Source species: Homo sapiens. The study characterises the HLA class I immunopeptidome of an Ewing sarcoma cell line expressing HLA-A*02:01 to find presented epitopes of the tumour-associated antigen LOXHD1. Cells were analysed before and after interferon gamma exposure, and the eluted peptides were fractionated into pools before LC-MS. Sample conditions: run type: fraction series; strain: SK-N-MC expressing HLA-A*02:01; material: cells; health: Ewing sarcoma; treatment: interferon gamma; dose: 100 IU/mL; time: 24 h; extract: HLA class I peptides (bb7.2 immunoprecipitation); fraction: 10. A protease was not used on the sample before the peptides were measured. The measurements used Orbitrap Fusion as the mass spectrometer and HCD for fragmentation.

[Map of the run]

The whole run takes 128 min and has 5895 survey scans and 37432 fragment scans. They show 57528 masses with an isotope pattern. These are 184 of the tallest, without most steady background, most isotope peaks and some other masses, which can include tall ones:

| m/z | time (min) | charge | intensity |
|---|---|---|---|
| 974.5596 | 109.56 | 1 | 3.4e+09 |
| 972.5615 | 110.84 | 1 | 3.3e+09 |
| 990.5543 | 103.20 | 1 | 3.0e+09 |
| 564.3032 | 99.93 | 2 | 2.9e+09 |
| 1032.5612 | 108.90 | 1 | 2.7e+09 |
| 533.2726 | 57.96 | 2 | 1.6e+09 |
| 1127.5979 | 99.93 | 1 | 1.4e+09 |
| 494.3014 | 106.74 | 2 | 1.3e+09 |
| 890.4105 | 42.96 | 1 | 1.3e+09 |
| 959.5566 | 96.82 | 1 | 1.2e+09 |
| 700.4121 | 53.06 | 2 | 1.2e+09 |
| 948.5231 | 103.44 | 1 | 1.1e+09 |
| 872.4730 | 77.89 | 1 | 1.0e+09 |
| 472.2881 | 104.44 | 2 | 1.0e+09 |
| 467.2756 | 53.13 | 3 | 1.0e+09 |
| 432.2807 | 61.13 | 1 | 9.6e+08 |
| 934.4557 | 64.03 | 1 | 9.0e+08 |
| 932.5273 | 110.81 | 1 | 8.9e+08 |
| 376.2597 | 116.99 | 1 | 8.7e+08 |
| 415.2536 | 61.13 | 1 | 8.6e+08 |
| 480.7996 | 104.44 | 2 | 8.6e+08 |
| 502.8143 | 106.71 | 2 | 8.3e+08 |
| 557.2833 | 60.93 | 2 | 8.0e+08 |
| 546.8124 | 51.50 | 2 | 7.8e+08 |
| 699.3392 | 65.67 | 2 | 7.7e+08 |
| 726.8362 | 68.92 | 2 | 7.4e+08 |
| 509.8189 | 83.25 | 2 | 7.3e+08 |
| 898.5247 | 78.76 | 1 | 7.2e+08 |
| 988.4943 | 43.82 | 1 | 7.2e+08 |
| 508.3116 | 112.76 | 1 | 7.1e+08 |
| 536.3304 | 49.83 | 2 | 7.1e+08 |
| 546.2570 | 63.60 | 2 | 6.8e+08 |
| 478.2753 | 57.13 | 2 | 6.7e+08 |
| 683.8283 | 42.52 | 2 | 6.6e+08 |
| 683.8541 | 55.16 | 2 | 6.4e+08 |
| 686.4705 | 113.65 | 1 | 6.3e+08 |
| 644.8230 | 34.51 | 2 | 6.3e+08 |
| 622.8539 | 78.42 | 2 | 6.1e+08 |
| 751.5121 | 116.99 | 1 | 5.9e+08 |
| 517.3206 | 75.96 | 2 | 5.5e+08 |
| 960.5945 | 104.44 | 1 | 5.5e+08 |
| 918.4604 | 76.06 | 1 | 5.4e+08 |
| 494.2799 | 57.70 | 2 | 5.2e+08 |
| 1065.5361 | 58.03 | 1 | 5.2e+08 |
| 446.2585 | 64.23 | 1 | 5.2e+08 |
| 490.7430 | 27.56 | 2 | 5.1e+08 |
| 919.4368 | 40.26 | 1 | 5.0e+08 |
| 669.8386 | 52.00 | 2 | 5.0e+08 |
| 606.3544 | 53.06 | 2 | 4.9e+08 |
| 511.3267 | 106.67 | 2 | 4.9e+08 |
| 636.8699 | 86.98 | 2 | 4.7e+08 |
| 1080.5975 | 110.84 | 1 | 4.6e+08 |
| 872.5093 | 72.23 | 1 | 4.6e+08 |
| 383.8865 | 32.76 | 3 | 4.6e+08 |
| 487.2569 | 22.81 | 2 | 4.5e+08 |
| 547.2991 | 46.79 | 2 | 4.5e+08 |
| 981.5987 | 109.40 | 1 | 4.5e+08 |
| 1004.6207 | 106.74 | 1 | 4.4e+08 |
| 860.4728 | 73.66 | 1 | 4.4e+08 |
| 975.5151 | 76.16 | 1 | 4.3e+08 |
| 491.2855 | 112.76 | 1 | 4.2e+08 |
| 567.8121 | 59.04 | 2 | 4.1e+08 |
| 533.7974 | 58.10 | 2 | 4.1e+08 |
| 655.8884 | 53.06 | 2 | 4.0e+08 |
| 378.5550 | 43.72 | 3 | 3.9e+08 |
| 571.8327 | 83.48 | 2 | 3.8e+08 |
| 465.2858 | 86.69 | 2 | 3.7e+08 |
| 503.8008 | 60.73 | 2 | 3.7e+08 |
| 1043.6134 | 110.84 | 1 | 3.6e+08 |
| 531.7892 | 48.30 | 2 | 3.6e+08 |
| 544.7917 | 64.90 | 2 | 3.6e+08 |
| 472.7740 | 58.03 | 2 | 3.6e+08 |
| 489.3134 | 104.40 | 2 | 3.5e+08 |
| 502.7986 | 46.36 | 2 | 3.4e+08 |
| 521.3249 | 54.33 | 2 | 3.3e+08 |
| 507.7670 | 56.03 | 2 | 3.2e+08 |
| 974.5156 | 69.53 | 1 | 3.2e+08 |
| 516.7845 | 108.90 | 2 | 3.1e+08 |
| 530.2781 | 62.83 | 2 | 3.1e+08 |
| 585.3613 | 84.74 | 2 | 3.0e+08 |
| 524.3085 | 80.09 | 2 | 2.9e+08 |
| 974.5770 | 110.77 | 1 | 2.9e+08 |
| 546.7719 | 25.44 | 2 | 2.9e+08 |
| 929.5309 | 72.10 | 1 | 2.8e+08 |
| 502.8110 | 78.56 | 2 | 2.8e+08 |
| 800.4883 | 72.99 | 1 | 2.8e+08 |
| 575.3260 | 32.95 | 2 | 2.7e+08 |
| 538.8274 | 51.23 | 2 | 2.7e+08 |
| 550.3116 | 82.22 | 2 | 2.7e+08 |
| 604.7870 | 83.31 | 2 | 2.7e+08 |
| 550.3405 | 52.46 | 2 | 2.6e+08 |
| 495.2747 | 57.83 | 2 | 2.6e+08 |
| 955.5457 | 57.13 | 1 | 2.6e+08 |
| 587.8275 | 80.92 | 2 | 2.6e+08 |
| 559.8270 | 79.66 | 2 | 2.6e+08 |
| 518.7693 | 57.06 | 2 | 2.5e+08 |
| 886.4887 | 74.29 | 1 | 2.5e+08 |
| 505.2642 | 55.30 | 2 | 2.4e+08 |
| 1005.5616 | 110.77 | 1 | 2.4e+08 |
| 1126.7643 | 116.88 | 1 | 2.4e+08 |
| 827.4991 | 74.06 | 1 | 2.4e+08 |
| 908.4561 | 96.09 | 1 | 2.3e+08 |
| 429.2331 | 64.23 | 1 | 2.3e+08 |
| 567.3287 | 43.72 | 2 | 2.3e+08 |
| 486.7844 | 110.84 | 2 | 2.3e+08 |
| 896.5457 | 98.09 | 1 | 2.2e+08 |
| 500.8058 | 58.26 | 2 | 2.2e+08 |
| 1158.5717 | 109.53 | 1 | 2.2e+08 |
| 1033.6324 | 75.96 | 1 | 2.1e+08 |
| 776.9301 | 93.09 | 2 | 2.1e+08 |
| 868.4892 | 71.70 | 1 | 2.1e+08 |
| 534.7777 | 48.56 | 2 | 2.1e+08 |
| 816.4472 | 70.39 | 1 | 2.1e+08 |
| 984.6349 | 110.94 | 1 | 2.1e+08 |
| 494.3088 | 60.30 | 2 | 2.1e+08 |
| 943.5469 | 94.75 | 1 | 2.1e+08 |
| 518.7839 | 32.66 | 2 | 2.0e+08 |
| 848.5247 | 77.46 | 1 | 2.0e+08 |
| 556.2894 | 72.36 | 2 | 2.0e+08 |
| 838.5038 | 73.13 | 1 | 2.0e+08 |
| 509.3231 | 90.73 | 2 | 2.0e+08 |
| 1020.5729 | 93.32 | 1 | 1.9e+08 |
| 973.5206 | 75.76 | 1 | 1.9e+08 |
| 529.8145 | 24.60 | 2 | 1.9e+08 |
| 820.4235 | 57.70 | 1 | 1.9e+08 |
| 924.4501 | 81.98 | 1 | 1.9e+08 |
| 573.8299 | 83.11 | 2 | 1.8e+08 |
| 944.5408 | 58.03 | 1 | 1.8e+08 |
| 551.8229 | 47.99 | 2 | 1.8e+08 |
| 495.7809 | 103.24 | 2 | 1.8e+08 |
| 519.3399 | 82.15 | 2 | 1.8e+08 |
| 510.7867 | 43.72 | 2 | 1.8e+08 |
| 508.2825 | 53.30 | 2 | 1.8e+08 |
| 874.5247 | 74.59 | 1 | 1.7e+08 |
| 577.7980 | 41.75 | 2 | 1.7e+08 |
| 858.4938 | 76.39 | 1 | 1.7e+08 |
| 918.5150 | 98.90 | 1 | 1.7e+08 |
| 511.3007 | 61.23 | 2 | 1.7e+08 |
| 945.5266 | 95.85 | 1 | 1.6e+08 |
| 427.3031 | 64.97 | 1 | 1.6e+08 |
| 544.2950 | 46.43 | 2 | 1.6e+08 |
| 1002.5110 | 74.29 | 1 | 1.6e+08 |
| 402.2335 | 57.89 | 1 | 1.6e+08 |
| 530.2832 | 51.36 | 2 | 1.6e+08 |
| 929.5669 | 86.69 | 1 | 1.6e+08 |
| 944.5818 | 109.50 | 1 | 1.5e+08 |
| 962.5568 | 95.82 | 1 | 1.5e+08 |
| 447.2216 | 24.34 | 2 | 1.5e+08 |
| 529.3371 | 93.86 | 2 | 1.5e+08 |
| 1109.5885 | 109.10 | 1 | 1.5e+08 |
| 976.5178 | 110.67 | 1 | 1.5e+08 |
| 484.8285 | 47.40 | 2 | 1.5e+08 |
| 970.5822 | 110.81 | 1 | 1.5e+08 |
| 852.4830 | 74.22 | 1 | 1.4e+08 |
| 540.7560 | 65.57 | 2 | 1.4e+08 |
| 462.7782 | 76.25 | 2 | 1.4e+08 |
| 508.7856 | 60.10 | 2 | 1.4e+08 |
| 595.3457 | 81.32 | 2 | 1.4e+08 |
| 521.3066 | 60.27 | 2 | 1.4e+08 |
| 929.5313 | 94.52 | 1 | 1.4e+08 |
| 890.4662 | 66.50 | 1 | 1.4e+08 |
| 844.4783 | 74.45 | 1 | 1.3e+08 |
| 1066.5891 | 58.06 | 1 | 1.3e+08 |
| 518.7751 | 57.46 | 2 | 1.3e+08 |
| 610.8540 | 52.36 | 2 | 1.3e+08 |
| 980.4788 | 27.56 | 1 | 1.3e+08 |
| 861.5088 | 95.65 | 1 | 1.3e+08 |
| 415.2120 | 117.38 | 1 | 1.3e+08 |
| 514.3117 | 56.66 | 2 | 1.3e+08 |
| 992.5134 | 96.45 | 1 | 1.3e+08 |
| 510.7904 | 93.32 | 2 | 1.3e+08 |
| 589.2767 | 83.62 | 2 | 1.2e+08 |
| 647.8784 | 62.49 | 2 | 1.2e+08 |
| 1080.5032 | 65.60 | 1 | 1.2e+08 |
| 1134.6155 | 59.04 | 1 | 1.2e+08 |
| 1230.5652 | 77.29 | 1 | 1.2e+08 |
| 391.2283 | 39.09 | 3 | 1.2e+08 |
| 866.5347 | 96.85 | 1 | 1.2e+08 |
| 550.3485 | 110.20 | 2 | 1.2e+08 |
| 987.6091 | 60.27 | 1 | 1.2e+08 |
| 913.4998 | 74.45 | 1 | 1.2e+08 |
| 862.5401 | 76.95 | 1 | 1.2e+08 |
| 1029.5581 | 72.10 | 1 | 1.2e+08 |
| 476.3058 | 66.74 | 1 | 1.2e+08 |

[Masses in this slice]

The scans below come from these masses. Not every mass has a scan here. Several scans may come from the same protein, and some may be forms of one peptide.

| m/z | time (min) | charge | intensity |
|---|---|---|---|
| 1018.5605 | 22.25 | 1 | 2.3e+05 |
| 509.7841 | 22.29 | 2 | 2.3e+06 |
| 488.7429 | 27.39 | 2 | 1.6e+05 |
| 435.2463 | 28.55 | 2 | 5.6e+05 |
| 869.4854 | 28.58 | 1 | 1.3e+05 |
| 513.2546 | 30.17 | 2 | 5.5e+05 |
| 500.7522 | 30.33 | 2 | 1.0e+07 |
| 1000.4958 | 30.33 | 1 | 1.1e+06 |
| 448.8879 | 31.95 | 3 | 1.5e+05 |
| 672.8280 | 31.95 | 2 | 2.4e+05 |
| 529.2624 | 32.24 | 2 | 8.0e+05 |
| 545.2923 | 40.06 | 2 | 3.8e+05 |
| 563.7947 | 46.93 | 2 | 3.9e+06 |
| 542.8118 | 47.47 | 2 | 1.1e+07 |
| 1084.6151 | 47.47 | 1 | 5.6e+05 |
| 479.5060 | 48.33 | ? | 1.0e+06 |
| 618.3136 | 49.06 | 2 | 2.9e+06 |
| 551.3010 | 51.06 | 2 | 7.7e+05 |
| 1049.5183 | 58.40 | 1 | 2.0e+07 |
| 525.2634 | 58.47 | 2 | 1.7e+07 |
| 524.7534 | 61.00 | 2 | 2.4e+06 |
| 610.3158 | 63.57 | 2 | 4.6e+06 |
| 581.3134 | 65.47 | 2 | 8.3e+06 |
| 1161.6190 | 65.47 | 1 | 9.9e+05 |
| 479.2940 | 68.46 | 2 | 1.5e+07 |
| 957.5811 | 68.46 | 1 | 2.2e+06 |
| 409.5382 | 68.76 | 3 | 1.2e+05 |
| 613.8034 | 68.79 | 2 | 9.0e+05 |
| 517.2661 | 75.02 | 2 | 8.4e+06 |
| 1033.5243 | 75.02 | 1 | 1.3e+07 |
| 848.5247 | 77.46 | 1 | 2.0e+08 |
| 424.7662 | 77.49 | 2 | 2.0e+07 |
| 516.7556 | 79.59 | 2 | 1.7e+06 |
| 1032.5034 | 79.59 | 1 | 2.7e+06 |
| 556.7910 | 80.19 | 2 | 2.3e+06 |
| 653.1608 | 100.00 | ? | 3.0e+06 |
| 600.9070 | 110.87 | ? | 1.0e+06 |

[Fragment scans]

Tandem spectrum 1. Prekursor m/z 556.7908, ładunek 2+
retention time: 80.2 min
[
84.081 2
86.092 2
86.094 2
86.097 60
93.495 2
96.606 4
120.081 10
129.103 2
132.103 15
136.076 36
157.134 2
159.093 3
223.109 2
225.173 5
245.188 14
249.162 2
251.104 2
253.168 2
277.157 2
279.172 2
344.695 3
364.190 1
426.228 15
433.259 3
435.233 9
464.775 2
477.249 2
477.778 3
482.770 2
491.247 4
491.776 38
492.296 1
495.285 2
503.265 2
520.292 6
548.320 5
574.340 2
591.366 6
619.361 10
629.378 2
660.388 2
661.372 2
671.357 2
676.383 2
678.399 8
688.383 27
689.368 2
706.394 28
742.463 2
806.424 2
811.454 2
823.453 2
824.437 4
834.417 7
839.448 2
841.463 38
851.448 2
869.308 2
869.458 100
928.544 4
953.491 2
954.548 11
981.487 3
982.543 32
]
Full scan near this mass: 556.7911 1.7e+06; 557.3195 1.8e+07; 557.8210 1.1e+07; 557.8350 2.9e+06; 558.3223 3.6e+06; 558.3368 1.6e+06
Interpretation: SLREFSNFL
Probability: 0.55
Other contenders: none
Annotation: y1 +L 132.103, y2 +F 279.172, b7 834.417, b8 +F 981.487, b8(2+) 491.247, a7 806.424, a8 953.491, immonium L/I 86.097, immonium F 120.081
Probably mixed in: RLYSVSYLL (2+, m/z 557.32): y2 245.188, b3 433.259, y4 495.285, b4 520.292, b5 619.361, b6 706.394, b7 869.458, b8 982.543

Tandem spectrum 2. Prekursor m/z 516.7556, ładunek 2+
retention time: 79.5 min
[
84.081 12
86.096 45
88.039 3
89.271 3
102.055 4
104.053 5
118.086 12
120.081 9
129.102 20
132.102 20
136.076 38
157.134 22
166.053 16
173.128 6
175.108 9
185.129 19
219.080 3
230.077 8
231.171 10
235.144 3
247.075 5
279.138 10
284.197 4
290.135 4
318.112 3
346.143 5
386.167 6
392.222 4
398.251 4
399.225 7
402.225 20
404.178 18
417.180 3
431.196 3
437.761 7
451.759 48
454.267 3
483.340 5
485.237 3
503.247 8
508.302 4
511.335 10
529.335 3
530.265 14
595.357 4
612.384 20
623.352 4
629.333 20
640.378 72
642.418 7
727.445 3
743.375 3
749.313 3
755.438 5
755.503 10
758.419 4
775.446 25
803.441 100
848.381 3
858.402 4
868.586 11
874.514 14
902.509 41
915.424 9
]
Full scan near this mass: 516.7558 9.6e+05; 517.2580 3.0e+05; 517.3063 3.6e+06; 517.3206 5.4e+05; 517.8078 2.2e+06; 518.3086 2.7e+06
Interpretation: ALVDMVNDGV
Probability: 0.99
Other contenders: none
Annotation: y1 +V 118.086, y2 +G 175.108, y3 +D 290.135, y4 +N 404.178, y5 +V 503.247, y7 +DM 749.313, y8 +V 848.381, b2 +AL 185.129, b3 +V 284.197, b4 +D 399.225, b5 +M 530.265, b6 +V 629.333, b7 +N 743.375, b8 +D 858.402, b9 +G 915.424, y4-18 386.167, y5-18 485.237, a2 157.134, internal VDM 346.143, immonium L/I 86.096, immonium D 88.039, immonium M 104.053
Probably mixed in: RLAGLEYVL (2+, m/z 517.31): y1 132.102, y2 231.171, b4 398.251, b5 511.335, b6 640.378, b7 803.441, b8 902.509

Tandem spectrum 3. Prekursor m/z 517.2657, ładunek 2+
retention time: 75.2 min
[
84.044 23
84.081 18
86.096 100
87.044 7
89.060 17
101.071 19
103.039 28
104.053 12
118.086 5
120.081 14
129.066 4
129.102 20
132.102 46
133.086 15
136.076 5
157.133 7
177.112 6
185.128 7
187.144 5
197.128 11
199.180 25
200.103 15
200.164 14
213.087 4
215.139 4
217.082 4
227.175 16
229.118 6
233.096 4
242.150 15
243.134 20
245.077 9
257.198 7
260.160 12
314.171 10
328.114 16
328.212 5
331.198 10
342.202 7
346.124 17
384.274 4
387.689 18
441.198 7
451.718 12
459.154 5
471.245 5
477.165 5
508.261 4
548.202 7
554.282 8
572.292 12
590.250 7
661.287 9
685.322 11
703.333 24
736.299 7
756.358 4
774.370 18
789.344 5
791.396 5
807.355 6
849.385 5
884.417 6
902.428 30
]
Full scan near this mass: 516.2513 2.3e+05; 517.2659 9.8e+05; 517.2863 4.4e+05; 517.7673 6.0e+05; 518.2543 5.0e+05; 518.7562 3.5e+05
Interpretation: IIDETMAQL
Probability: 0.99
Other contenders: none
Annotation: y1 +L 132.102, y2 +Q 260.160, y3 +A 331.198, y7 807.355, b2 +II 227.175, b3 +D 342.202, b4 +E 471.245, b5 +T 572.292, b6 +M 703.333, b7 +A 774.370, b8 +Q 902.428, y2-18 242.150, y2-17 243.134, y3-17 314.171, y7-18 789.344, b5-18 554.282, b6-18 685.322, b7-18 756.358, b8-18 884.417, a2 199.180, p-18(2+) 508.261, internal AQ 200.103, internal DE-28 217.082, internal ID 229.118, internal TM 233.096, internal DE 245.077, internal DET-18 328.114, internal DET 346.124, internal DETM 477.165, immonium E-18 84.044, immonium L/I 86.096, immonium Q 101.071, immonium M 104.053

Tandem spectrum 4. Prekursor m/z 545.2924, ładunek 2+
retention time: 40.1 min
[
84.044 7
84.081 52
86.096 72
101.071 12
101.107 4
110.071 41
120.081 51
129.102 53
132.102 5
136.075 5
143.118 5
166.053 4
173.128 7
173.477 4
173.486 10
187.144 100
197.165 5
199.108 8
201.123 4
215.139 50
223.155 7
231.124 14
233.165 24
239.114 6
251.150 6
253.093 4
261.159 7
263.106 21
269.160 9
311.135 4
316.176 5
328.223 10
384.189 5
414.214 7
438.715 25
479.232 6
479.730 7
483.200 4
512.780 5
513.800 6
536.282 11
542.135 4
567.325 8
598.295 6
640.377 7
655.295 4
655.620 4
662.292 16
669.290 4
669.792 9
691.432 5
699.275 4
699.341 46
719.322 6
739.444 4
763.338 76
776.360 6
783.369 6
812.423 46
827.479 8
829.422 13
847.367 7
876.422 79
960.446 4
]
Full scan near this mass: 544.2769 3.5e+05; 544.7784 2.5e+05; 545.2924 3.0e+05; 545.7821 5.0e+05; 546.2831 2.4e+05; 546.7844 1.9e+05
Interpretation: none found

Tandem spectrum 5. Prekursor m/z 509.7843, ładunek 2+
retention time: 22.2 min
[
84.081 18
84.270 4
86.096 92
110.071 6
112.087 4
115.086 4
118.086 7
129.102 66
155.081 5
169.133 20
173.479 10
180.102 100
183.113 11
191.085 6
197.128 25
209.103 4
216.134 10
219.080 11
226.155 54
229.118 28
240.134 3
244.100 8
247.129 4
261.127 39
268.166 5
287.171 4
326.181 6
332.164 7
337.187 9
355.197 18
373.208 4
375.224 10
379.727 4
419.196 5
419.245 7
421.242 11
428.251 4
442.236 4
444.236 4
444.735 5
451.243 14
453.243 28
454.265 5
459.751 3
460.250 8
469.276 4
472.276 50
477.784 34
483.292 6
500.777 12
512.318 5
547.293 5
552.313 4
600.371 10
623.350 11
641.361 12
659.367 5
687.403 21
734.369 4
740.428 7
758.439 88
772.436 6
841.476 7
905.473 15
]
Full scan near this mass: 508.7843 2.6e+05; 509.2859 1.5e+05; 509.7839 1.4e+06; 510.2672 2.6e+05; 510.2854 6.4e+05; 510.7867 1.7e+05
Interpretation: LM(ox)ASKPKEV
Probability: 0.99
Other contenders: none
Annotation: y1 +V 118.086, y2 +E 247.129, y3 +K 375.224, y4 +P 472.276, y5 +K 600.371, y6 +S 687.403, y7 +A 758.439, y7(2+) 379.727, y8 +M(ox) 905.473, y8(2+) 453.243, b2 +LM(ox) 261.127, b3 +A 332.164, b4 +S 419.196, b5 +K 547.293, b7 +PK 772.436, b8(2+) +E 451.243, y2-18 229.118, y4-18 454.265, y7-18 740.428, y8-64 841.476, y8-64(2+) 421.242, y8-18(2+) 444.236, b2-64 197.128, b3-64 268.166, b4-64 355.197, b5-64 483.292, b8-18(2+) 442.236, p-64(2+) 477.784, p-18(2+) 500.777, internal M(ox)A-28 191.085, internal SK 216.134, internal M(ox)A 219.080, internal KP 226.155, internal ASK 287.171, immonium K-17 84.081, immonium L/I 86.096

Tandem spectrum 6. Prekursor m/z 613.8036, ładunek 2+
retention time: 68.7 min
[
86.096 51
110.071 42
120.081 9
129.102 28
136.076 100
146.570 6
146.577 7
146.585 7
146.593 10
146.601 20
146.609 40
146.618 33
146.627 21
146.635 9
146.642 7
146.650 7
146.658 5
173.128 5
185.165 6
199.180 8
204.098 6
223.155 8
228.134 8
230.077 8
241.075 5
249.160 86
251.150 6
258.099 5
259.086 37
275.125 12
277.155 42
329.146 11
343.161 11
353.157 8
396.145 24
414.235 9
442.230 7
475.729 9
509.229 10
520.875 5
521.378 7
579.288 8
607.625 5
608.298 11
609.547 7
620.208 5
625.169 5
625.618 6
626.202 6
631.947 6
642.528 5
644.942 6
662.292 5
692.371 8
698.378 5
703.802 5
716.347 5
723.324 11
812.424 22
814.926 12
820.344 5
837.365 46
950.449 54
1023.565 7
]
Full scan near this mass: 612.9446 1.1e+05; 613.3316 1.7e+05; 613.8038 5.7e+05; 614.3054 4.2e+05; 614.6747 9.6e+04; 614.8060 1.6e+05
Interpretation: YLINDVLHHC
Probability: 0.99
Other contenders: none
Annotation: y2 +HC 259.086, y3 +H 396.145, y4 +L 509.229, y5 +V 608.298, y6 +D 723.324, y7 +N 837.365, y8 +I 950.449, y8(2+) 475.729, b2 +YL 277.155, y2-18 241.075, y6-18(2+) 353.157, y7-17 820.344, a2 249.160, internal LH-28 223.155, internal IN 228.134, internal ND 230.077, internal LH 251.150, internal HH 275.125, internal NDV 329.146, internal IND 343.161, internal INDV 442.230, immonium L/I 86.096, immonium H 110.071, immonium Y 136.076

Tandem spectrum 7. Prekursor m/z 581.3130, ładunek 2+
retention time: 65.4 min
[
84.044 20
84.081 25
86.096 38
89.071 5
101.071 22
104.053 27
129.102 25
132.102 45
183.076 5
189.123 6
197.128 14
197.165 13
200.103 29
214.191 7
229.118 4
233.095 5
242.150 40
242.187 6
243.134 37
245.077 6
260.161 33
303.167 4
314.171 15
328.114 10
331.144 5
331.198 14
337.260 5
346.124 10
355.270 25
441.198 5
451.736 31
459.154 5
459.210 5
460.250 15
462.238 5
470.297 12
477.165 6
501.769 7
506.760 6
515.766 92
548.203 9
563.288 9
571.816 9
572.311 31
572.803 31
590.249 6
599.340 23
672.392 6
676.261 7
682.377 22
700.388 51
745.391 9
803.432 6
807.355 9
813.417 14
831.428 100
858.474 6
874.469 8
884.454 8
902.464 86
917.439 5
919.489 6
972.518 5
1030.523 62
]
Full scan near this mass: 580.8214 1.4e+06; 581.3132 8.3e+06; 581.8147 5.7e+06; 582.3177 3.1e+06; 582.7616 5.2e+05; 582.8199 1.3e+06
Relative to scan 3, the neutral mass is about 128.09 Da heavier. The peaks in common include scan 3's y1, y2, y3 and y7. Moved by the same mass: that scan's b2 to 355.270 (b3 here), b3 to 470.297 (b4 here), b4 to 599.340 (b5 here), b5 to 700.388 (b6 here), b6 to 831.428 (b7 here).
Interpretation: KIIDETMAQL
Probability: 0.99
Other contenders: none
Annotation: y1 +L 132.102, y2 +Q 260.161, y3 +A 331.198, y4 +M 462.238, y5 +T 563.288, y7 +DE 807.355, b2 +KI 242.187, b3 +I 355.270, b4 +D 470.297, b5 +E 599.340, b6 +T 700.388, b7 +M 831.428, b8 +A 902.464, b8(2+) 451.736, b9 +Q 1030.523, b9(2+) 515.766, y2-18 242.150, y2-17 243.134, y3-17 314.171, b3-18 337.260, b6-18 682.377, b7-18 813.417, b8-18 884.454, b9-18(2+) 506.760, a2 214.191, a6 672.392, a7 803.432, a8 874.469, p-18(2+) 572.311, p-17(2+) 572.803, internal AQ 200.103, internal ID 229.118, internal TM 233.095, internal DE 245.077, internal DET-18 328.114, internal MAQ 331.144, internal DET 346.124, internal IDET 459.210, internal DETM 477.165, immonium E-18 84.044, immonium K-17 84.081, immonium L/I 86.096, immonium Q 101.071, immonium M 104.053
Probably mixed in: KLM(ox)NEILNGI (2+, m/z 580.82): y2 189.123, y3 303.167, b6 745.391, b7 858.474, b8 972.518

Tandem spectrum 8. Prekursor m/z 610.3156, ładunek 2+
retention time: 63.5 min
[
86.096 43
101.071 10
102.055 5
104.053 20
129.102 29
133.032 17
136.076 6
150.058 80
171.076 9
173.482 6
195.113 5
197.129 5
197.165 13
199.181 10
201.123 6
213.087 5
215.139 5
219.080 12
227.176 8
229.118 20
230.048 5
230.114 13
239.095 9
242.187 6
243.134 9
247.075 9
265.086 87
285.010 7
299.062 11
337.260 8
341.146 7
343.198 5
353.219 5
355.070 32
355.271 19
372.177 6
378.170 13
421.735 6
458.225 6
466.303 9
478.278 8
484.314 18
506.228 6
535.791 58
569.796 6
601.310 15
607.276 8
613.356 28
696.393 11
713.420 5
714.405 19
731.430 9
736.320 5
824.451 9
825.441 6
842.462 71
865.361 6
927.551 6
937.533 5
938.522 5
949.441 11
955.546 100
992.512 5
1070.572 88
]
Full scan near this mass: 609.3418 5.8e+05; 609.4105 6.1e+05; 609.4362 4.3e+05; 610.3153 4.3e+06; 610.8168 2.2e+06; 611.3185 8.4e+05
Interpretation: KLLEETQLDM
Probability: 0.99
Other contenders: none
Annotation: y1 +M 150.058, y2 +D 265.086, y3 +L 378.170, y4 +Q 506.228, y5 +T 607.276, y6 +E 736.320, y7 +E 865.361, b2 +KL 242.187, b3 +L 355.271, b4 +E 484.314, b5 +E 613.356, b6 +T 714.405, b7 +Q 842.462, b7(2+) 421.735, b8 +L 955.546, b8(2+) 478.278, b9 +D 1070.572, b9(2+) 535.791, y2-18 247.075, b3-18 337.260, b4-18 466.303, b6-18 696.393, b7-18 824.451, b7-17 825.441, b8-18 937.533, b8-17 938.522, a8 927.551, p-18(2+) 601.310, internal LL-28 199.181, internal LD-28 201.123, internal LE-28 215.139, internal LL 227.176, internal LD 229.118, internal TQ 230.114, internal LE 243.134, internal TQL 343.198, internal LEE 372.177, internal TQLD 458.225, immonium L/I 86.096, immonium Q 101.071, immonium E 102.055, immonium M 104.053

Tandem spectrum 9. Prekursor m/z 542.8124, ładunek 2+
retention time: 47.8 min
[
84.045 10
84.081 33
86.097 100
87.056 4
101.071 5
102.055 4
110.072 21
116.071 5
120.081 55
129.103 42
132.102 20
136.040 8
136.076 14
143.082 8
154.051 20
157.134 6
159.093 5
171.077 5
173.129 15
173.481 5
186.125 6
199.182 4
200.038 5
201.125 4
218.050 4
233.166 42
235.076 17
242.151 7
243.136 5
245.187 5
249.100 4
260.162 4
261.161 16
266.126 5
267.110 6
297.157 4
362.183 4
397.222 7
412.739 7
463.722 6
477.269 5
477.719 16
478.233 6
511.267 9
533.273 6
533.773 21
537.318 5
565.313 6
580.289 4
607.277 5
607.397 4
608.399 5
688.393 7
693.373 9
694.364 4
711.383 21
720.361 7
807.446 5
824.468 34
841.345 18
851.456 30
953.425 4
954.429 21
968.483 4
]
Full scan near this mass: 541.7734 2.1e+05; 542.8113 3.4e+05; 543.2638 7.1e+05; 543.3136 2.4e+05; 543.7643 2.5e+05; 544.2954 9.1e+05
Interpretation: FILGKEHQL
Probability: 0.99
Other contenders: none
Annotation: y1 +L 132.102, y2 +Q 260.162, y3 +H 397.222, y6 +GKE 711.383, y7 +L 824.468, y7(2+) 412.739, b2 +FI 261.161, b8(2+) 477.269, y2-18 242.151, y2-17 243.136, y6-18 693.373, a2 233.166, internal GK 186.125, internal EH-18 249.100, internal HQ 266.126, internal EH 267.110, immonium E-18 84.045, immonium K-17 84.081, immonium L/I 86.097, immonium Q 101.071, immonium E 102.055, immonium H 110.072, immonium F 120.081
Probably mixed in: SM(ox)YGKEELL (2+, m/z 543.26): b2 235.076, y2 245.187, y6 688.393, b7 841.345, y7 851.456, b8 954.429

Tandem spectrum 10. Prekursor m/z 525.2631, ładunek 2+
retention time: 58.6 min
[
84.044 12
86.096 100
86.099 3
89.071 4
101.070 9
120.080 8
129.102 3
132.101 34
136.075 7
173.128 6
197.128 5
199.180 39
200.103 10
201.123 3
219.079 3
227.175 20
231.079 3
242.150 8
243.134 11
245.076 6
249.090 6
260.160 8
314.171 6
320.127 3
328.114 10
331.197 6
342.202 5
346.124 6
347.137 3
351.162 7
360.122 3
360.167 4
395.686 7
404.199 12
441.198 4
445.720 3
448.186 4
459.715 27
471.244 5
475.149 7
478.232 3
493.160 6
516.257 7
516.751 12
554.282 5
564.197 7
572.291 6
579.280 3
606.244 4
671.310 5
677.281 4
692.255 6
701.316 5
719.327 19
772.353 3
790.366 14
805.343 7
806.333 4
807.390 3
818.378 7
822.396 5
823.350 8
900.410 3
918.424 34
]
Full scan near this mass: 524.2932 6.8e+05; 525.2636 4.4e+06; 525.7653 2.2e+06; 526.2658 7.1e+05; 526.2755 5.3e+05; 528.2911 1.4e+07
Relative to scan 3, this peptide measures about 15.99 Da heavier. Shared peaks include scan 3's b2, b3, b4, b5, y1, y2 and y3. Shifted by that mass: that scan's b6 to 719.327, b7 to 790.366, b8 to 918.424, y7 to 823.350.
Interpretation: IIDETM(ox)AQL
Probability: 0.99
Other contenders: none
Annotation: y1 +L 132.101, y2 +Q 260.160, y3 +A 331.197, y4 +M(ox) 478.232, y5 +T 579.280, y7 +DE 823.350, b2 +II 227.175, b3 +D 342.202, b4 +E 471.244, b5 +T 572.291, b6 +M(ox) 719.327, b7 +A 790.366, b8 +Q 918.424, y2-18 242.150, y2-17 243.134, y3-17 314.171, y7-18 805.343, b5-18 554.282, b6-18 701.316, b7-18 772.353, b8-18 900.410, a2 199.180, p-18(2+) 516.257, p-17(2+) 516.751, internal AQ 200.103, internal M(ox)A 219.079, internal TM(ox)-18 231.079, internal DE 245.076, internal TM(ox) 249.090, internal TM(ox)A 320.127, internal DET-18 328.114, internal DET 346.124, internal M(ox)AQ 347.137, internal TM(ox)AQ 448.186, internal DETM(ox) 493.160, immonium E-18 84.044, immonium L/I 86.096, immonium Q 101.070

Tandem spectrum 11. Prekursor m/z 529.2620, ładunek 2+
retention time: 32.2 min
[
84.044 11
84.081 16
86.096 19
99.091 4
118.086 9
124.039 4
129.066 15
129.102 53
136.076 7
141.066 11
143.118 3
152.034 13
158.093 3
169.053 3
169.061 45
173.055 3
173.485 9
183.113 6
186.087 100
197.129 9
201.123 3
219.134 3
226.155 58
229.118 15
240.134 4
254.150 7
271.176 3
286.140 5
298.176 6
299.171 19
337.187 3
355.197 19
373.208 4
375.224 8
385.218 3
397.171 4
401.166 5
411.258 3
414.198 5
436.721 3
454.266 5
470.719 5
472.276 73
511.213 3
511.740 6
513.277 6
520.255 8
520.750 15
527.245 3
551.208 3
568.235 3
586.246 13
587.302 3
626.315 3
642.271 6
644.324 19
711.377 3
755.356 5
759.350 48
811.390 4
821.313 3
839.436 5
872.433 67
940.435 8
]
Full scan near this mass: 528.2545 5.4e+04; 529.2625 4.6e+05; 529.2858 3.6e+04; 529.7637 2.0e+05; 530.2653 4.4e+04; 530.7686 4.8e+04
Interpretation: GQLDGDPKEV
Probability: 0.99
Other contenders: none
Annotation: y1 +V 118.086, y3 +KE 375.224, y4 +P 472.276, y5 +D 587.302, y6 +G 644.324, y7 +D 759.350, y8 +L 872.433, y8(2+) 436.721, b2 +GQ 186.087, b3 +L 299.171, b4 +D 414.198, b6 +GD 586.246, b8 +PK 811.390, b9 +E 940.435, b9(2+) 470.719, y2-18 229.118, y4-18 454.266, y6-18 626.315, b2-17 169.061, b4-17 397.171, b6-18 568.235, a2 158.093, a3 271.176, p-18(2+) 520.255, p-17(2+) 520.750, internal DG 173.055, internal PK 226.155, internal LDG 286.140, internal PKE-18 337.187, internal PKE 355.197, internal LDGD 401.166, immonium E-18 84.044, immonium K-17 84.081, immonium L/I 86.096

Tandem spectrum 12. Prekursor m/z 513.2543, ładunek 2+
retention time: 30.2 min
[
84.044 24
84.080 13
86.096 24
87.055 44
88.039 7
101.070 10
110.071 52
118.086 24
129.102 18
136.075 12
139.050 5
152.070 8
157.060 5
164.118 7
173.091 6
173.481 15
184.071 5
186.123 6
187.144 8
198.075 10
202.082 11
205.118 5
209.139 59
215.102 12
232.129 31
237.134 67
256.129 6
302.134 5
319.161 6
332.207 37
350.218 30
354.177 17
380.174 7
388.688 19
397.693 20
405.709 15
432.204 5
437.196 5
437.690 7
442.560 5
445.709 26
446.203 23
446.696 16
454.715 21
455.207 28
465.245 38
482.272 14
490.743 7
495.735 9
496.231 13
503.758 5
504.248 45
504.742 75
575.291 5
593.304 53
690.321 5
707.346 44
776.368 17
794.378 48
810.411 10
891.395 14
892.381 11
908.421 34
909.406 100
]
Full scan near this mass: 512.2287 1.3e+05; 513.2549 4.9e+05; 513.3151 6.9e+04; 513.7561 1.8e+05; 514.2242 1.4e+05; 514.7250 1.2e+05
Interpretation: HVLDQNSNV
Probability: 0.99
Other contenders: none
Annotation: y1 +V 118.086, y2 +N 232.129, y3 +S 319.161, b2 +HV 237.134, b3 +L 350.218, b4 +D 465.245, b5 +Q 593.304, b6 +N 707.346, b6(2+) 354.177, b7 +S 794.378, b7(2+) 397.693, b8 +N 908.421, b8(2+) 454.715, y2-17 215.102, y3-17 302.134, b3-18 332.207, b5-18 575.291, b6-17 690.321, b7-18 776.368, b7-18(2+) 388.688, b8-17 891.395, b8-18(2+) 445.709, b8-17(2+) 446.203, a2 209.139, p-18(2+) 504.248, p-17(2+) 504.742, internal NS-18 184.071, internal NS 202.082, immonium Q-17 84.044, immonium L/I 86.096, immonium N 87.055, immonium D 88.039, immonium Q 101.070, immonium H 110.071

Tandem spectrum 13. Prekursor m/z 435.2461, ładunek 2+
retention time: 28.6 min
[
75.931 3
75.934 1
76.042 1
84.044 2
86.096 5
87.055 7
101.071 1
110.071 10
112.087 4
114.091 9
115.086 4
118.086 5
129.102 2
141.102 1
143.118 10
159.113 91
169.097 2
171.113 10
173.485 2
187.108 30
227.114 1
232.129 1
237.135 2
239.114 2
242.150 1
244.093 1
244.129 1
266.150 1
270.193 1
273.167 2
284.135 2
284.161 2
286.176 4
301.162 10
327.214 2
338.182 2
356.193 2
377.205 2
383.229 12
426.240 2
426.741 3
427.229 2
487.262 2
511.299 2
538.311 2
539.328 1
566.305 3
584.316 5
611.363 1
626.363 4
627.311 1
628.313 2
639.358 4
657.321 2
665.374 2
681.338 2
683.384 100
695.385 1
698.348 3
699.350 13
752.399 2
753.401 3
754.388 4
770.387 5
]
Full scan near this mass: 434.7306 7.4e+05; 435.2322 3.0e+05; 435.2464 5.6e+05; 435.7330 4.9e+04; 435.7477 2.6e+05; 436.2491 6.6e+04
Interpretation: SVGSRPPAV
Probability: 0.99
Other contenders: none
Annotation: y1 +V 118.086, y3 +PA 286.176, y4 +P 383.229, y5 +R 539.328, y6 +S 626.363, y7 +G 683.384, b2 +SV 187.108, b3 +G 244.129, b5 +SR 487.262, b6 +P 584.316, b8 +PA 752.399, y2-18 171.113, y7-18 665.374, b2-18 169.097, b6-18 566.305, a2 159.113, p-18(2+) 426.240, internal PPA 266.150, internal GSR 301.162, immonium R-17 112.087

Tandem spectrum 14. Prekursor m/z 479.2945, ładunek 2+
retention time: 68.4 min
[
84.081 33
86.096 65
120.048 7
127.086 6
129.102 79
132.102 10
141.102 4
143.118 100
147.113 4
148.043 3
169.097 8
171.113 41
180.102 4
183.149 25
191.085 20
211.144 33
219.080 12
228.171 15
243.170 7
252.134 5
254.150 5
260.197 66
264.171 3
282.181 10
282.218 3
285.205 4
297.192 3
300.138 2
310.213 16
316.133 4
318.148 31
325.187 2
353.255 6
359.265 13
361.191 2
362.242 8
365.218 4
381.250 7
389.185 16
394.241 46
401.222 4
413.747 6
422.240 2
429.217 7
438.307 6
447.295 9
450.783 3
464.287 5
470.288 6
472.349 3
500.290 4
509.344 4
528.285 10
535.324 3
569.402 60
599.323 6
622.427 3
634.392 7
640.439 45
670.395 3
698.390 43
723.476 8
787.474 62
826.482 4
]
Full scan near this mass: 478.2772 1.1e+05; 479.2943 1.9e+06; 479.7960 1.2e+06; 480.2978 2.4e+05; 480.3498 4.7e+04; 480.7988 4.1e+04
Interpretation: GLM(ox)APLVKL
Probability: 0.99
Other contenders: none
Annotation: y1 +L 132.102, y2 +K 260.197, y3 +V 359.265, y4 +L 472.349, y5 +P 569.402, y5(2+) 285.205, y6 +A 640.439, y7 +M(ox) 787.474, y7(2+) 394.241, y8(2+) +L 450.783, b2 +GL 171.113, b3 +M(ox) 318.148, b4 +A 389.185, b6 +PL 599.323, b7 +V 698.390, b8 +K 826.482, b8(2+) 413.747, y2-17 243.170, y7-64 723.476, y7-64(2+) 362.242, b3-64 254.150, b3-18 300.138, b4-64 325.187, b5-64 422.240, b6-64 535.324, b7-64 634.392, a2 143.118, a4 361.191, a7 670.395, p-64(2+) 447.295, p-18(2+) 470.288, internal AP-28 141.102, internal AP 169.097, internal PL-28 183.149, internal M(ox)A-28 191.085, internal PL 211.144, internal M(ox)A 219.080, internal VK 228.171, internal APL 282.181, internal PLV 310.213, internal M(ox)AP 316.133, internal APLV 381.250, internal LM(ox)AP 429.217, internal PLVK 438.307, immonium K-17 84.081, immonium L/I 86.096

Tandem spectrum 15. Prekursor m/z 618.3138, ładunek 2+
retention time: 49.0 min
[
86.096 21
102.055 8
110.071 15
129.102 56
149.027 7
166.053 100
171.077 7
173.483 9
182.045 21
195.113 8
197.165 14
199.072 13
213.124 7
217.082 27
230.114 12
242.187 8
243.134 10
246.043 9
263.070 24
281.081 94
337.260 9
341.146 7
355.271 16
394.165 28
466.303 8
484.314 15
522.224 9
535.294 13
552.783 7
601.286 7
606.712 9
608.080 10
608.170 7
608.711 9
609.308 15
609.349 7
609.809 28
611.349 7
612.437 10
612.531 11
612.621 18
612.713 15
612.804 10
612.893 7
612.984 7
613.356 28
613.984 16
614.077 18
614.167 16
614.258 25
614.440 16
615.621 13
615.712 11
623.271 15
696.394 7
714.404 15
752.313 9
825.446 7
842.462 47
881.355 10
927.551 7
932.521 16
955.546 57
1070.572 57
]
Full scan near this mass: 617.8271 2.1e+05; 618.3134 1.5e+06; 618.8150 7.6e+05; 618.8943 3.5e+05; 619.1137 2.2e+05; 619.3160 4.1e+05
Against scan 8, the neutral mass is about 16.00 Da heavier. Shared peaks include scan 8's b2, b3, b4, b5, b6, b7, b8 and b9. Shifted by that mass: that scan's y1 to 166.053, y2 to 281.081, y3 to 394.165, y4 to 522.224, y5 to 623.271.
Interpretation: KLLEETQLDM(ox)
Probability: 0.99
Other contenders: none
Annotation: y1 +M(ox) 166.053, y2 +D 281.081, y3 +L 394.165, y4 +Q 522.224, y5 +T 623.271, y6 +E 752.313, y7 +E 881.355, b2 +KL 242.187, b3 +L 355.271, b4 +E 484.314, b5 +E 613.356, b6 +T 714.404, b7 +Q 842.462, b8 +L 955.546, b9 +D 1070.572, y2-64 217.082, y2-18 263.070, b3-18 337.260, b4-18 466.303, b6-18 696.394, a8 927.551, p-18(2+) 609.308, internal TQ 230.114, internal LE 243.134, immonium L/I 86.096, immonium E 102.055

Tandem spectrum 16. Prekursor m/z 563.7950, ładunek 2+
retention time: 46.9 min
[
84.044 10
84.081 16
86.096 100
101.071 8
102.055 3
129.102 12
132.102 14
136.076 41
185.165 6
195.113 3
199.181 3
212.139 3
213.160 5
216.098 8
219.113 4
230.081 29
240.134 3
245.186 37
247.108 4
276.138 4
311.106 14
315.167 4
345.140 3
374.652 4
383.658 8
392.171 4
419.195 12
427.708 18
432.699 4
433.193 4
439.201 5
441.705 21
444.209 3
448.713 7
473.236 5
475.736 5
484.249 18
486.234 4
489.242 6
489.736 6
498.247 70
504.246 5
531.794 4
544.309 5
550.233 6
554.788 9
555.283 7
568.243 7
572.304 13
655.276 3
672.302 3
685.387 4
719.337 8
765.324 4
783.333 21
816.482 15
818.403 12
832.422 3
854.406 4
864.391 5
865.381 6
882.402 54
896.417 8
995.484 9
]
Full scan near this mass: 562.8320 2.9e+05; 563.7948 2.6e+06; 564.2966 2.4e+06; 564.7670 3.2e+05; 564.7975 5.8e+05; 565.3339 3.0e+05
Interpretation: YM(ox)KESQVLL
Probability: 0.99
Other contenders: none
Annotation: y1 +L 132.102, y2 +L 245.186, y7 816.482, b2 +YM(ox) 311.106, b3 +K 439.201, b4 +E 568.243, b5 +S 655.276, b6 +Q 783.333, b6(2+) 392.171, b7 +V 882.402, b7(2+) 441.705, b8 +L 995.484, b8(2+) 498.247, b2-64 247.108, b4-64 504.246, b4-18 550.233, b6-64 719.337, b6-18 765.324, b6-17(2+) 383.658, b7-64 818.403, b7-18 864.391, b7-17 865.381, b7-18(2+) 432.699, b7-17(2+) 433.193, b8-18(2+) 489.242, b8-17(2+) 489.736, a7 854.406, p-64(2+) 531.794, p-18(2+) 554.788, p-17(2+) 555.283, internal VL-28 185.165, internal VL 213.160, internal SQ 216.098, internal M(ox)K 276.138, internal SQV 315.167, internal ESQ 345.140, internal ESQV 444.209, internal KESQ 473.236, immonium E-18 84.044, immonium K-17 84.081, immonium L/I 86.096, immonium Q 101.071, immonium E 102.055, immonium Y 136.076

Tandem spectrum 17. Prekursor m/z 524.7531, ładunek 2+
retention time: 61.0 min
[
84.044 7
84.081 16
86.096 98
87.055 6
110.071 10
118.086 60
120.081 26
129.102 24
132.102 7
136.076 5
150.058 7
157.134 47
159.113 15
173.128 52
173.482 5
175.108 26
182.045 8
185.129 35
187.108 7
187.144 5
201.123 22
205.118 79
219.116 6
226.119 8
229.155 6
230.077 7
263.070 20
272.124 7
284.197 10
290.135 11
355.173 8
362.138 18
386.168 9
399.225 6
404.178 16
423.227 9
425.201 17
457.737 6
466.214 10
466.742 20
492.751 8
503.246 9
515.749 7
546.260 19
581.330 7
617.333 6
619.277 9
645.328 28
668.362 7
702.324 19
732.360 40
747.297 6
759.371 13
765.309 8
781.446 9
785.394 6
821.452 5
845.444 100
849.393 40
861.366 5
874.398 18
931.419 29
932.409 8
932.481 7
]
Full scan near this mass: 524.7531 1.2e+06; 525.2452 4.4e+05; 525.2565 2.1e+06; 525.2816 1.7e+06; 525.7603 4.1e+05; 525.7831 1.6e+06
Against scan 2, the neutral mass is about 16.00 Da heavier. The peaks in common include that scan's b2, b3, b4, y1, y2, y3, y4 and y5. Shifted by that mass: scan 2's b5 to 546.260, b6 to 645.328, b7 to 759.371, b8 to 874.398, b9 to 931.419.
Interpretation: ALVDM(ox)VNDGV
Probability: 0.99
Other contenders: none
Annotation: y1 +V 118.086, y2 +G 175.108, y3 +D 290.135, y4 +N 404.178, y5 +V 503.246, y7 +DM(ox) 765.309, b2 +AL 185.129, b3 +V 284.197, b4 +D 399.225, b5 +M(ox) 546.260, b6 +V 645.328, b7 +N 759.371, b8 +D 874.398, b9 +G 931.419, y3-18 272.124, y4-18 386.168, y7-18 747.297, b6-64 581.330, a2 157.134, a6 617.333, p-64(2+) 492.751, p-18(2+) 515.749, internal VDM(ox) 362.138, immonium L/I 86.096, immonium N 87.055
Probably mixed in: KM(ox)VEDLISV (2+, m/z 525.28): y2 205.118, b5 619.277, b6 732.360, b7 845.444, b8 932.481

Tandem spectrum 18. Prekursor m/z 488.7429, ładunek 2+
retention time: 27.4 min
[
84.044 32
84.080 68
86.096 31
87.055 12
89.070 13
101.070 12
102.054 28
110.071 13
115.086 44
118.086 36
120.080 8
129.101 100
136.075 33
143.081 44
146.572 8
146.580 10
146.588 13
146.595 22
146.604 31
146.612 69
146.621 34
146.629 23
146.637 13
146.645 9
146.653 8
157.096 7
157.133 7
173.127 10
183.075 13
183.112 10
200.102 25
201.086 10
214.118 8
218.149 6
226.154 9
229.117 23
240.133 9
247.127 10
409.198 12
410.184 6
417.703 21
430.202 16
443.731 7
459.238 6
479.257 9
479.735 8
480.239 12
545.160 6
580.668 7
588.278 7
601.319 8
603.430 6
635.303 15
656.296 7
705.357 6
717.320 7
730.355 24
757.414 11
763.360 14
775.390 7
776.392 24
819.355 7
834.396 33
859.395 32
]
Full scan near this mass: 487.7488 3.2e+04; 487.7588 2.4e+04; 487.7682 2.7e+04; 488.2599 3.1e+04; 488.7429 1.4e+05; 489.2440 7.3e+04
Interpretation: AAAQKMEEV
Probability: 0.99
Other contenders: none
Annotation: y1 +V 118.086, y2 +E 247.127, y5 +KME 635.303, y6 +Q 763.360, y7 +A 834.396, y7(2+) 417.703, b2 +AA 143.081, b3 +A 214.118, b7 730.355, b8 +E 859.395, b8(2+) 430.202, y2-18 229.117, a2 115.086, p-18(2+) 479.735, internal AQKM 459.238, immonium E-18 84.044, immonium K-17 84.080, immonium Q 101.070, immonium E 102.054

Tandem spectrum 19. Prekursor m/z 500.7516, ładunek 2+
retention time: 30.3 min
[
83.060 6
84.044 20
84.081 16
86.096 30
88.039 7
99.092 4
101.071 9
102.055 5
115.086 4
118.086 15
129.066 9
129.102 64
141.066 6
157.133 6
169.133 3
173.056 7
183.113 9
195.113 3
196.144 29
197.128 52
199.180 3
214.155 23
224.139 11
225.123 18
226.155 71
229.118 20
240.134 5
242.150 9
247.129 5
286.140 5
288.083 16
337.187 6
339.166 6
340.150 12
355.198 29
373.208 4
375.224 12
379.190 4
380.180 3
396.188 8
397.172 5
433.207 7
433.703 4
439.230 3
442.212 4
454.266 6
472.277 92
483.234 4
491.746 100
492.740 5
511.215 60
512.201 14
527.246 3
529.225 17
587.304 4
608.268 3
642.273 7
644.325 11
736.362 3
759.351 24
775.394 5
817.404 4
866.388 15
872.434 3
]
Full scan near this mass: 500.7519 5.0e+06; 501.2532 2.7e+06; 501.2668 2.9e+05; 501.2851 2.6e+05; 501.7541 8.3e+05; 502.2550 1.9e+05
Against scan 11, the neutral mass is about 57.02 Da lighter. The peaks in common include scan 11's y1, y3, y4, y5, y6, y7 and y8. Shifted by that mass, divided by the ion's charge: scan 11's b3 to 242.150 (b2 here), b6 to 529.225 (b5 here), b9(2+) to 442.212 (b8(2+) here).
Interpretation: QLDGDPKEV
Probability: 0.99
Other contenders: none
Annotation: y1 +V 118.086, y2 +E 247.129, y3 +K 375.224, y4 +P 472.277, y5 +D 587.304, y6 +G 644.325, y7 +D 759.351, y7(2+) 380.180, y8 +L 872.434, b2 +QL 242.150, b5 +DGD 529.225, b8(2+) +PKE 442.212, y2-18 229.118, y4-18 454.266, b2-18 224.139, b2-17 225.123, b3-18 339.166, b3-17 340.150, b4-18 396.188, b4-17 397.172, b5-18 511.215, b5-17 512.201, b6-18 608.268, b7-18 736.362, b8-17 866.388, b8-18(2+) 433.207, b8-17(2+) 433.703, a1 101.071, a2 214.155, p-18(2+) 491.746, internal DG 173.056, internal PK 226.155, internal LDG 286.140, internal DGD 288.083, internal PKE-18 337.187, internal PKE 355.198, immonium E-18 84.044, immonium K-17 84.081, immonium L/I 86.096, immonium D 88.039, immonium E 102.055

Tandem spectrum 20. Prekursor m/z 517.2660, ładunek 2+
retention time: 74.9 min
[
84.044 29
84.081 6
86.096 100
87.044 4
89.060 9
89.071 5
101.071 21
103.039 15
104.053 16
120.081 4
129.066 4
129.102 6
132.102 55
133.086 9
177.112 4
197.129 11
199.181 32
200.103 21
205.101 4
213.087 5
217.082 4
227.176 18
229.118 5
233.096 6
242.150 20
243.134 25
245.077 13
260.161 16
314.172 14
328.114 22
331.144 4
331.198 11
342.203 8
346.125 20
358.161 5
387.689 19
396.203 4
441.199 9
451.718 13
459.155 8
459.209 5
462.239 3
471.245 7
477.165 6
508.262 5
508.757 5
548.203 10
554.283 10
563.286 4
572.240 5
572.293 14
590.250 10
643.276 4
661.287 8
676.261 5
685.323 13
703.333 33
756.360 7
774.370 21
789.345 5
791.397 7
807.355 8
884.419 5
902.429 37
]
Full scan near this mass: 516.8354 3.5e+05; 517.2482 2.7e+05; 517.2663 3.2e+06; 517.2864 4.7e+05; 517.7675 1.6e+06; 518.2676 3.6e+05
Same precursor as scan 3 and at about the same time. Recurring here: scan 3's b5, b6, b7, b8, y1, y2, y3 and y7.
Interpretation: IIDETMAQL
Probability: 0.99
Other contenders: none
Annotation: y1 +L 132.102, y2 +Q 260.161, y3 +A 331.198, y4 +M 462.239, y5 +T 563.286, y7 +DE 807.355, b2 +II 227.176, b3 +D 342.203, b4 +E 471.245, b5 +T 572.293, b6 +M 703.333, b7 +A 774.370, b8 +Q 902.429, y2-18 242.150, y2-17 243.134, y3-17 314.172, y7-18 789.345, b5-18 554.283, b6-18 685.323, b7-18 756.360, b8-18 884.419, a2 199.181, p-18(2+) 508.262, p-17(2+) 508.757, internal AQ 200.103, internal TM-28 205.101, internal DE-28 217.082, internal ID 229.118, internal TM 233.096, internal DE 245.077, internal DET-18 328.114, internal MAQ 331.144, internal DET 346.125, internal IDE 358.161, internal IDET 459.209, internal DETM 477.165, immonium E-18 84.044, immonium L/I 86.096, immonium Q 101.071, immonium M 104.053

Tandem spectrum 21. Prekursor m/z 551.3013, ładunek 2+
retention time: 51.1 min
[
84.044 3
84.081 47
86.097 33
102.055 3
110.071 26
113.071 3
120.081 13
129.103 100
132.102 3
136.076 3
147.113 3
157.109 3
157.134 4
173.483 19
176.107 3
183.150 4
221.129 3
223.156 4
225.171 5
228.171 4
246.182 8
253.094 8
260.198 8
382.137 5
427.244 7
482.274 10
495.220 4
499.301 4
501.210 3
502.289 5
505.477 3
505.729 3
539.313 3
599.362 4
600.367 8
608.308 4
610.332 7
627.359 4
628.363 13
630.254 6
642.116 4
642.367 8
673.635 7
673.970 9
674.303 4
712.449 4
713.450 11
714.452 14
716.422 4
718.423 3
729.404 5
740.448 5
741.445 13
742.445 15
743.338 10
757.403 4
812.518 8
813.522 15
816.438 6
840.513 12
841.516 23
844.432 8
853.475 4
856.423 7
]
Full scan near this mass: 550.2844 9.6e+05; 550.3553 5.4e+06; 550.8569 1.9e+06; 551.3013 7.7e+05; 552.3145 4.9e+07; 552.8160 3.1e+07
Interpretation: FTHDELLKV
Probability: 0.99
Other contenders: none
Annotation: y2 +KV 246.182, y6 716.422, y7 +H 853.475, y7(2+) 427.244, b4 501.210, b5 +E 630.254, b6 +L 743.338, b7 +L 856.423, y2-18 228.171, a2 221.129, internal HDE 382.137, internal HDEL 495.220, immonium E-18 84.044, immonium K-17 84.081, immonium L/I 86.097, immonium E 102.055, immonium H 110.071, immonium F 120.081

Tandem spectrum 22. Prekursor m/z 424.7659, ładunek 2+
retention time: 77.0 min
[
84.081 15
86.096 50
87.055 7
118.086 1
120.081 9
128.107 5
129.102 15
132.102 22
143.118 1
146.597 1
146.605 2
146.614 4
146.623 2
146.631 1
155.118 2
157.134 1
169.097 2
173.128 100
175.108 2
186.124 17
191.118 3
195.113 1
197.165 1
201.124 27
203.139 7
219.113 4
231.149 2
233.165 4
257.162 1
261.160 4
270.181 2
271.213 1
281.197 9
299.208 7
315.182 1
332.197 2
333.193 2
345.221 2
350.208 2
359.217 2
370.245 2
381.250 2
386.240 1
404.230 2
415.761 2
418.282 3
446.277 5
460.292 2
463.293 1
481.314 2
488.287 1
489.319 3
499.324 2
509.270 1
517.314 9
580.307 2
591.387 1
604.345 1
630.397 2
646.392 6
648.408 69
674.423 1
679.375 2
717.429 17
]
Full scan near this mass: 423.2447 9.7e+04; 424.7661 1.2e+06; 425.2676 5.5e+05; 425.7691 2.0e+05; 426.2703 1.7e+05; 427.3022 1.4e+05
Interpretation: SLGKIFAL
Probability: 0.99
Other contenders: none
Annotation: y1 +L 132.102, y2 +A 203.139, y3 +F 350.208, y4 +I 463.293, y5 +K 591.387, y6 +G 648.408, y7(2+) +L 381.250, b2 +SL 201.124, b4 +GK 386.240, b5 +I 499.324, b6 +F 646.392, b7 +A 717.429, b7(2+) 359.217, y3-18 332.197, b5-18 481.314, a2 173.128, p-18(2+) 415.761, internal GK 186.124, internal FA-28 191.118, internal FA 219.113, internal IF-28 233.165, internal IF 261.160, internal LGK 299.208, internal GKIF 446.277, internal KIFA 460.292, immonium K-17 84.081, immonium L/I 86.096, immonium F 120.081

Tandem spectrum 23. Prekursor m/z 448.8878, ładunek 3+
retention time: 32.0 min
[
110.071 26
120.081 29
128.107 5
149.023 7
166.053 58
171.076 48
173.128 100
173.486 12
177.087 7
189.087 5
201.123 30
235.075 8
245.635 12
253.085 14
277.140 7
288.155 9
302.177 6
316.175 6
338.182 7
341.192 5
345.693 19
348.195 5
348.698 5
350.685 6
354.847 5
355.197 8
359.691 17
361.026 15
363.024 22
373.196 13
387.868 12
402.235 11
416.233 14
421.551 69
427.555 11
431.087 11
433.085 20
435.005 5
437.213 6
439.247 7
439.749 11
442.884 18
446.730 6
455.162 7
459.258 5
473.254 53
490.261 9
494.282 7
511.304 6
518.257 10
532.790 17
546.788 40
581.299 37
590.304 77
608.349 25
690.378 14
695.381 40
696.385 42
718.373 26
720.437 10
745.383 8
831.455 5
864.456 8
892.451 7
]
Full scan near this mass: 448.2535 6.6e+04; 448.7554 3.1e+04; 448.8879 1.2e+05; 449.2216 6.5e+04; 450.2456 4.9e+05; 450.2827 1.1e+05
Interpretation: SLHRSHLNFSM(ox)
Probability: 0.99
Other contenders: none
Annotation: y1 +M(ox) 166.053, y2 +S 253.085, b2 +SL 201.123, b3 +H 338.182, b4 +R 494.282, b6 +SH 718.373, b6(2+) 359.691, b7 +L 831.455, b7(2+) 416.233, b8(2+) +N 473.254, b9(2+) +F 546.788, b10(2+) +S 590.304, y2-64 189.087, y2-18 235.075, b6-18(2+) 350.685, b10-18(2+) 581.299, a2 173.128, a6 690.378, p-64(3+) 427.555, p-18(3+) 442.884, internal HRSH 518.257, immonium H 110.071, immonium F 120.081

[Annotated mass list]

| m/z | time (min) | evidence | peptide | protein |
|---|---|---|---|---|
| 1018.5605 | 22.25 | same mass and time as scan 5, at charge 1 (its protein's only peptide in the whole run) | LM(ox)ASKPKEV | RMI1 (rests on one peptide) |
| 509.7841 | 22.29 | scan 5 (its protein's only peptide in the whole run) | LM(ox)ASKPKEV | RMI1 (rests on one peptide) |
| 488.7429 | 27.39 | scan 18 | AAAQKMEEV | RPUSD2 |
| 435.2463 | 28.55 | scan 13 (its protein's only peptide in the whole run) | SVGSRPPAV | FSD1L (rests on one peptide) |
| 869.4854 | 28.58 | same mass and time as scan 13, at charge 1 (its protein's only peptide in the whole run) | SVGSRPPAV | FSD1L (rests on one peptide) |
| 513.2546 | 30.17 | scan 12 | HVLDQNSNV | MVP |
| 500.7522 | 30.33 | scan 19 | QLDGDPKEV | MTMR6 |
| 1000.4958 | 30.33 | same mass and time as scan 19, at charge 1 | QLDGDPKEV | MTMR6 |
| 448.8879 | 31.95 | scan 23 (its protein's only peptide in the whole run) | SLHRSHLNFSM(ox) | NUP153 (rests on one peptide) |
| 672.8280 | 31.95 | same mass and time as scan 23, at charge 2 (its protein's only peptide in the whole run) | SLHRSHLNFSM(ox) | NUP153 (rests on one peptide) |
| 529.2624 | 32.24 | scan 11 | GQLDGDPKEV | MTMR6 |
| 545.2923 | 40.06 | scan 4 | no label | - |
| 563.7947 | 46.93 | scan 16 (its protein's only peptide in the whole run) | YM(ox)KESQVLL | DCTN4 (rests on one peptide) |
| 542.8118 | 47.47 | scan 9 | FILGKEHQL | RPUSD2 |
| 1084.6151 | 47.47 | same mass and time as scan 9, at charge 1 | FILGKEHQL | RPUSD2 |
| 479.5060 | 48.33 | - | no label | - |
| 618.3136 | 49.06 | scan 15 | KLLEETQLDM(ox) | CHERP |
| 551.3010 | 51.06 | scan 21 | FTHDELLKV | RRP1 |
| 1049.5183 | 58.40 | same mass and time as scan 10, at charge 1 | IIDETM(ox)AQL | SMC1A |
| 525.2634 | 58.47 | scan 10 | IIDETM(ox)AQL | SMC1A |
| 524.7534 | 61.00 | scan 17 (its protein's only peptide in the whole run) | ALVDM(ox)VNDGV | GSTP1 (rests on one peptide) |
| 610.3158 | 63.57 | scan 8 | KLLEETQLDM | CHERP |
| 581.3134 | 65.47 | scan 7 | KIIDETMAQL | SMC1A |
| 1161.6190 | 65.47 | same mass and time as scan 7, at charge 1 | KIIDETMAQL | SMC1A |
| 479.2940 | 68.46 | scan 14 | GLM(ox)APLVKL | CHERP |
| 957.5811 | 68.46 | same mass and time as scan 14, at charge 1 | GLM(ox)APLVKL | CHERP |
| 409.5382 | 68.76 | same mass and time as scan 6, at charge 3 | YLINDVLHHC | CHERP |
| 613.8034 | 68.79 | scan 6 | YLINDVLHHC | CHERP |
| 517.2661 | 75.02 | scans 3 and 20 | IIDETMAQL | SMC1A |
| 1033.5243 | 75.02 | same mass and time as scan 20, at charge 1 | IIDETMAQL | SMC1A |
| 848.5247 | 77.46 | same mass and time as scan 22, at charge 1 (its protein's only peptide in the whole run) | SLGKIFAL | SLC26A6 (rests on one peptide) |
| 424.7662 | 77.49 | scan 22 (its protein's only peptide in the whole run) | SLGKIFAL | SLC26A6 (rests on one peptide) |
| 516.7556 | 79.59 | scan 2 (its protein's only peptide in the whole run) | ALVDMVNDGV | GSTP1 (rests on one peptide) |
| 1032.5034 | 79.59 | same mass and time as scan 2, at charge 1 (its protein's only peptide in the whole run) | ALVDMVNDGV | GSTP1 (rests on one peptide) |
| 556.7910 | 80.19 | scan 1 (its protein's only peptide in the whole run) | SLREFSNFL (uncertain) | ARHGAP10, if the peptide is right (rests on one peptide) |
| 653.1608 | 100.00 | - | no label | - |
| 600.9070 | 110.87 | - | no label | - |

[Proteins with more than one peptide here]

- Scans 3, 7, 10 and 20: 2 peptides of Structural maintenance of chromosomes protein 1A (SMC1A, Q14683). These scans cover residues 861-870 of its 1233 residues.
- Scans 6, 8, 14 and 15: 3 peptides of Calcium homeostasis endoplasmic reticulum protein (CHERP, Q8IWX8). These scans cover residues 145-154, 216-225 and 653-661 of its 916 residues.
- Scans 9 and 18: 2 peptides of Pseudouridylate synthase RPUSD2 (RPUSD2, Q8IZ73). These scans cover residues 256-264 and 459-467 of its 545 residues.
- Scans 11 and 19: 2 peptides of Phosphatidylinositol-3,5-bisphosphate 3-phosphatase MTMR6 (MTMR6, Q9Y217). These scans cover residues 384-393 of its 621 residues.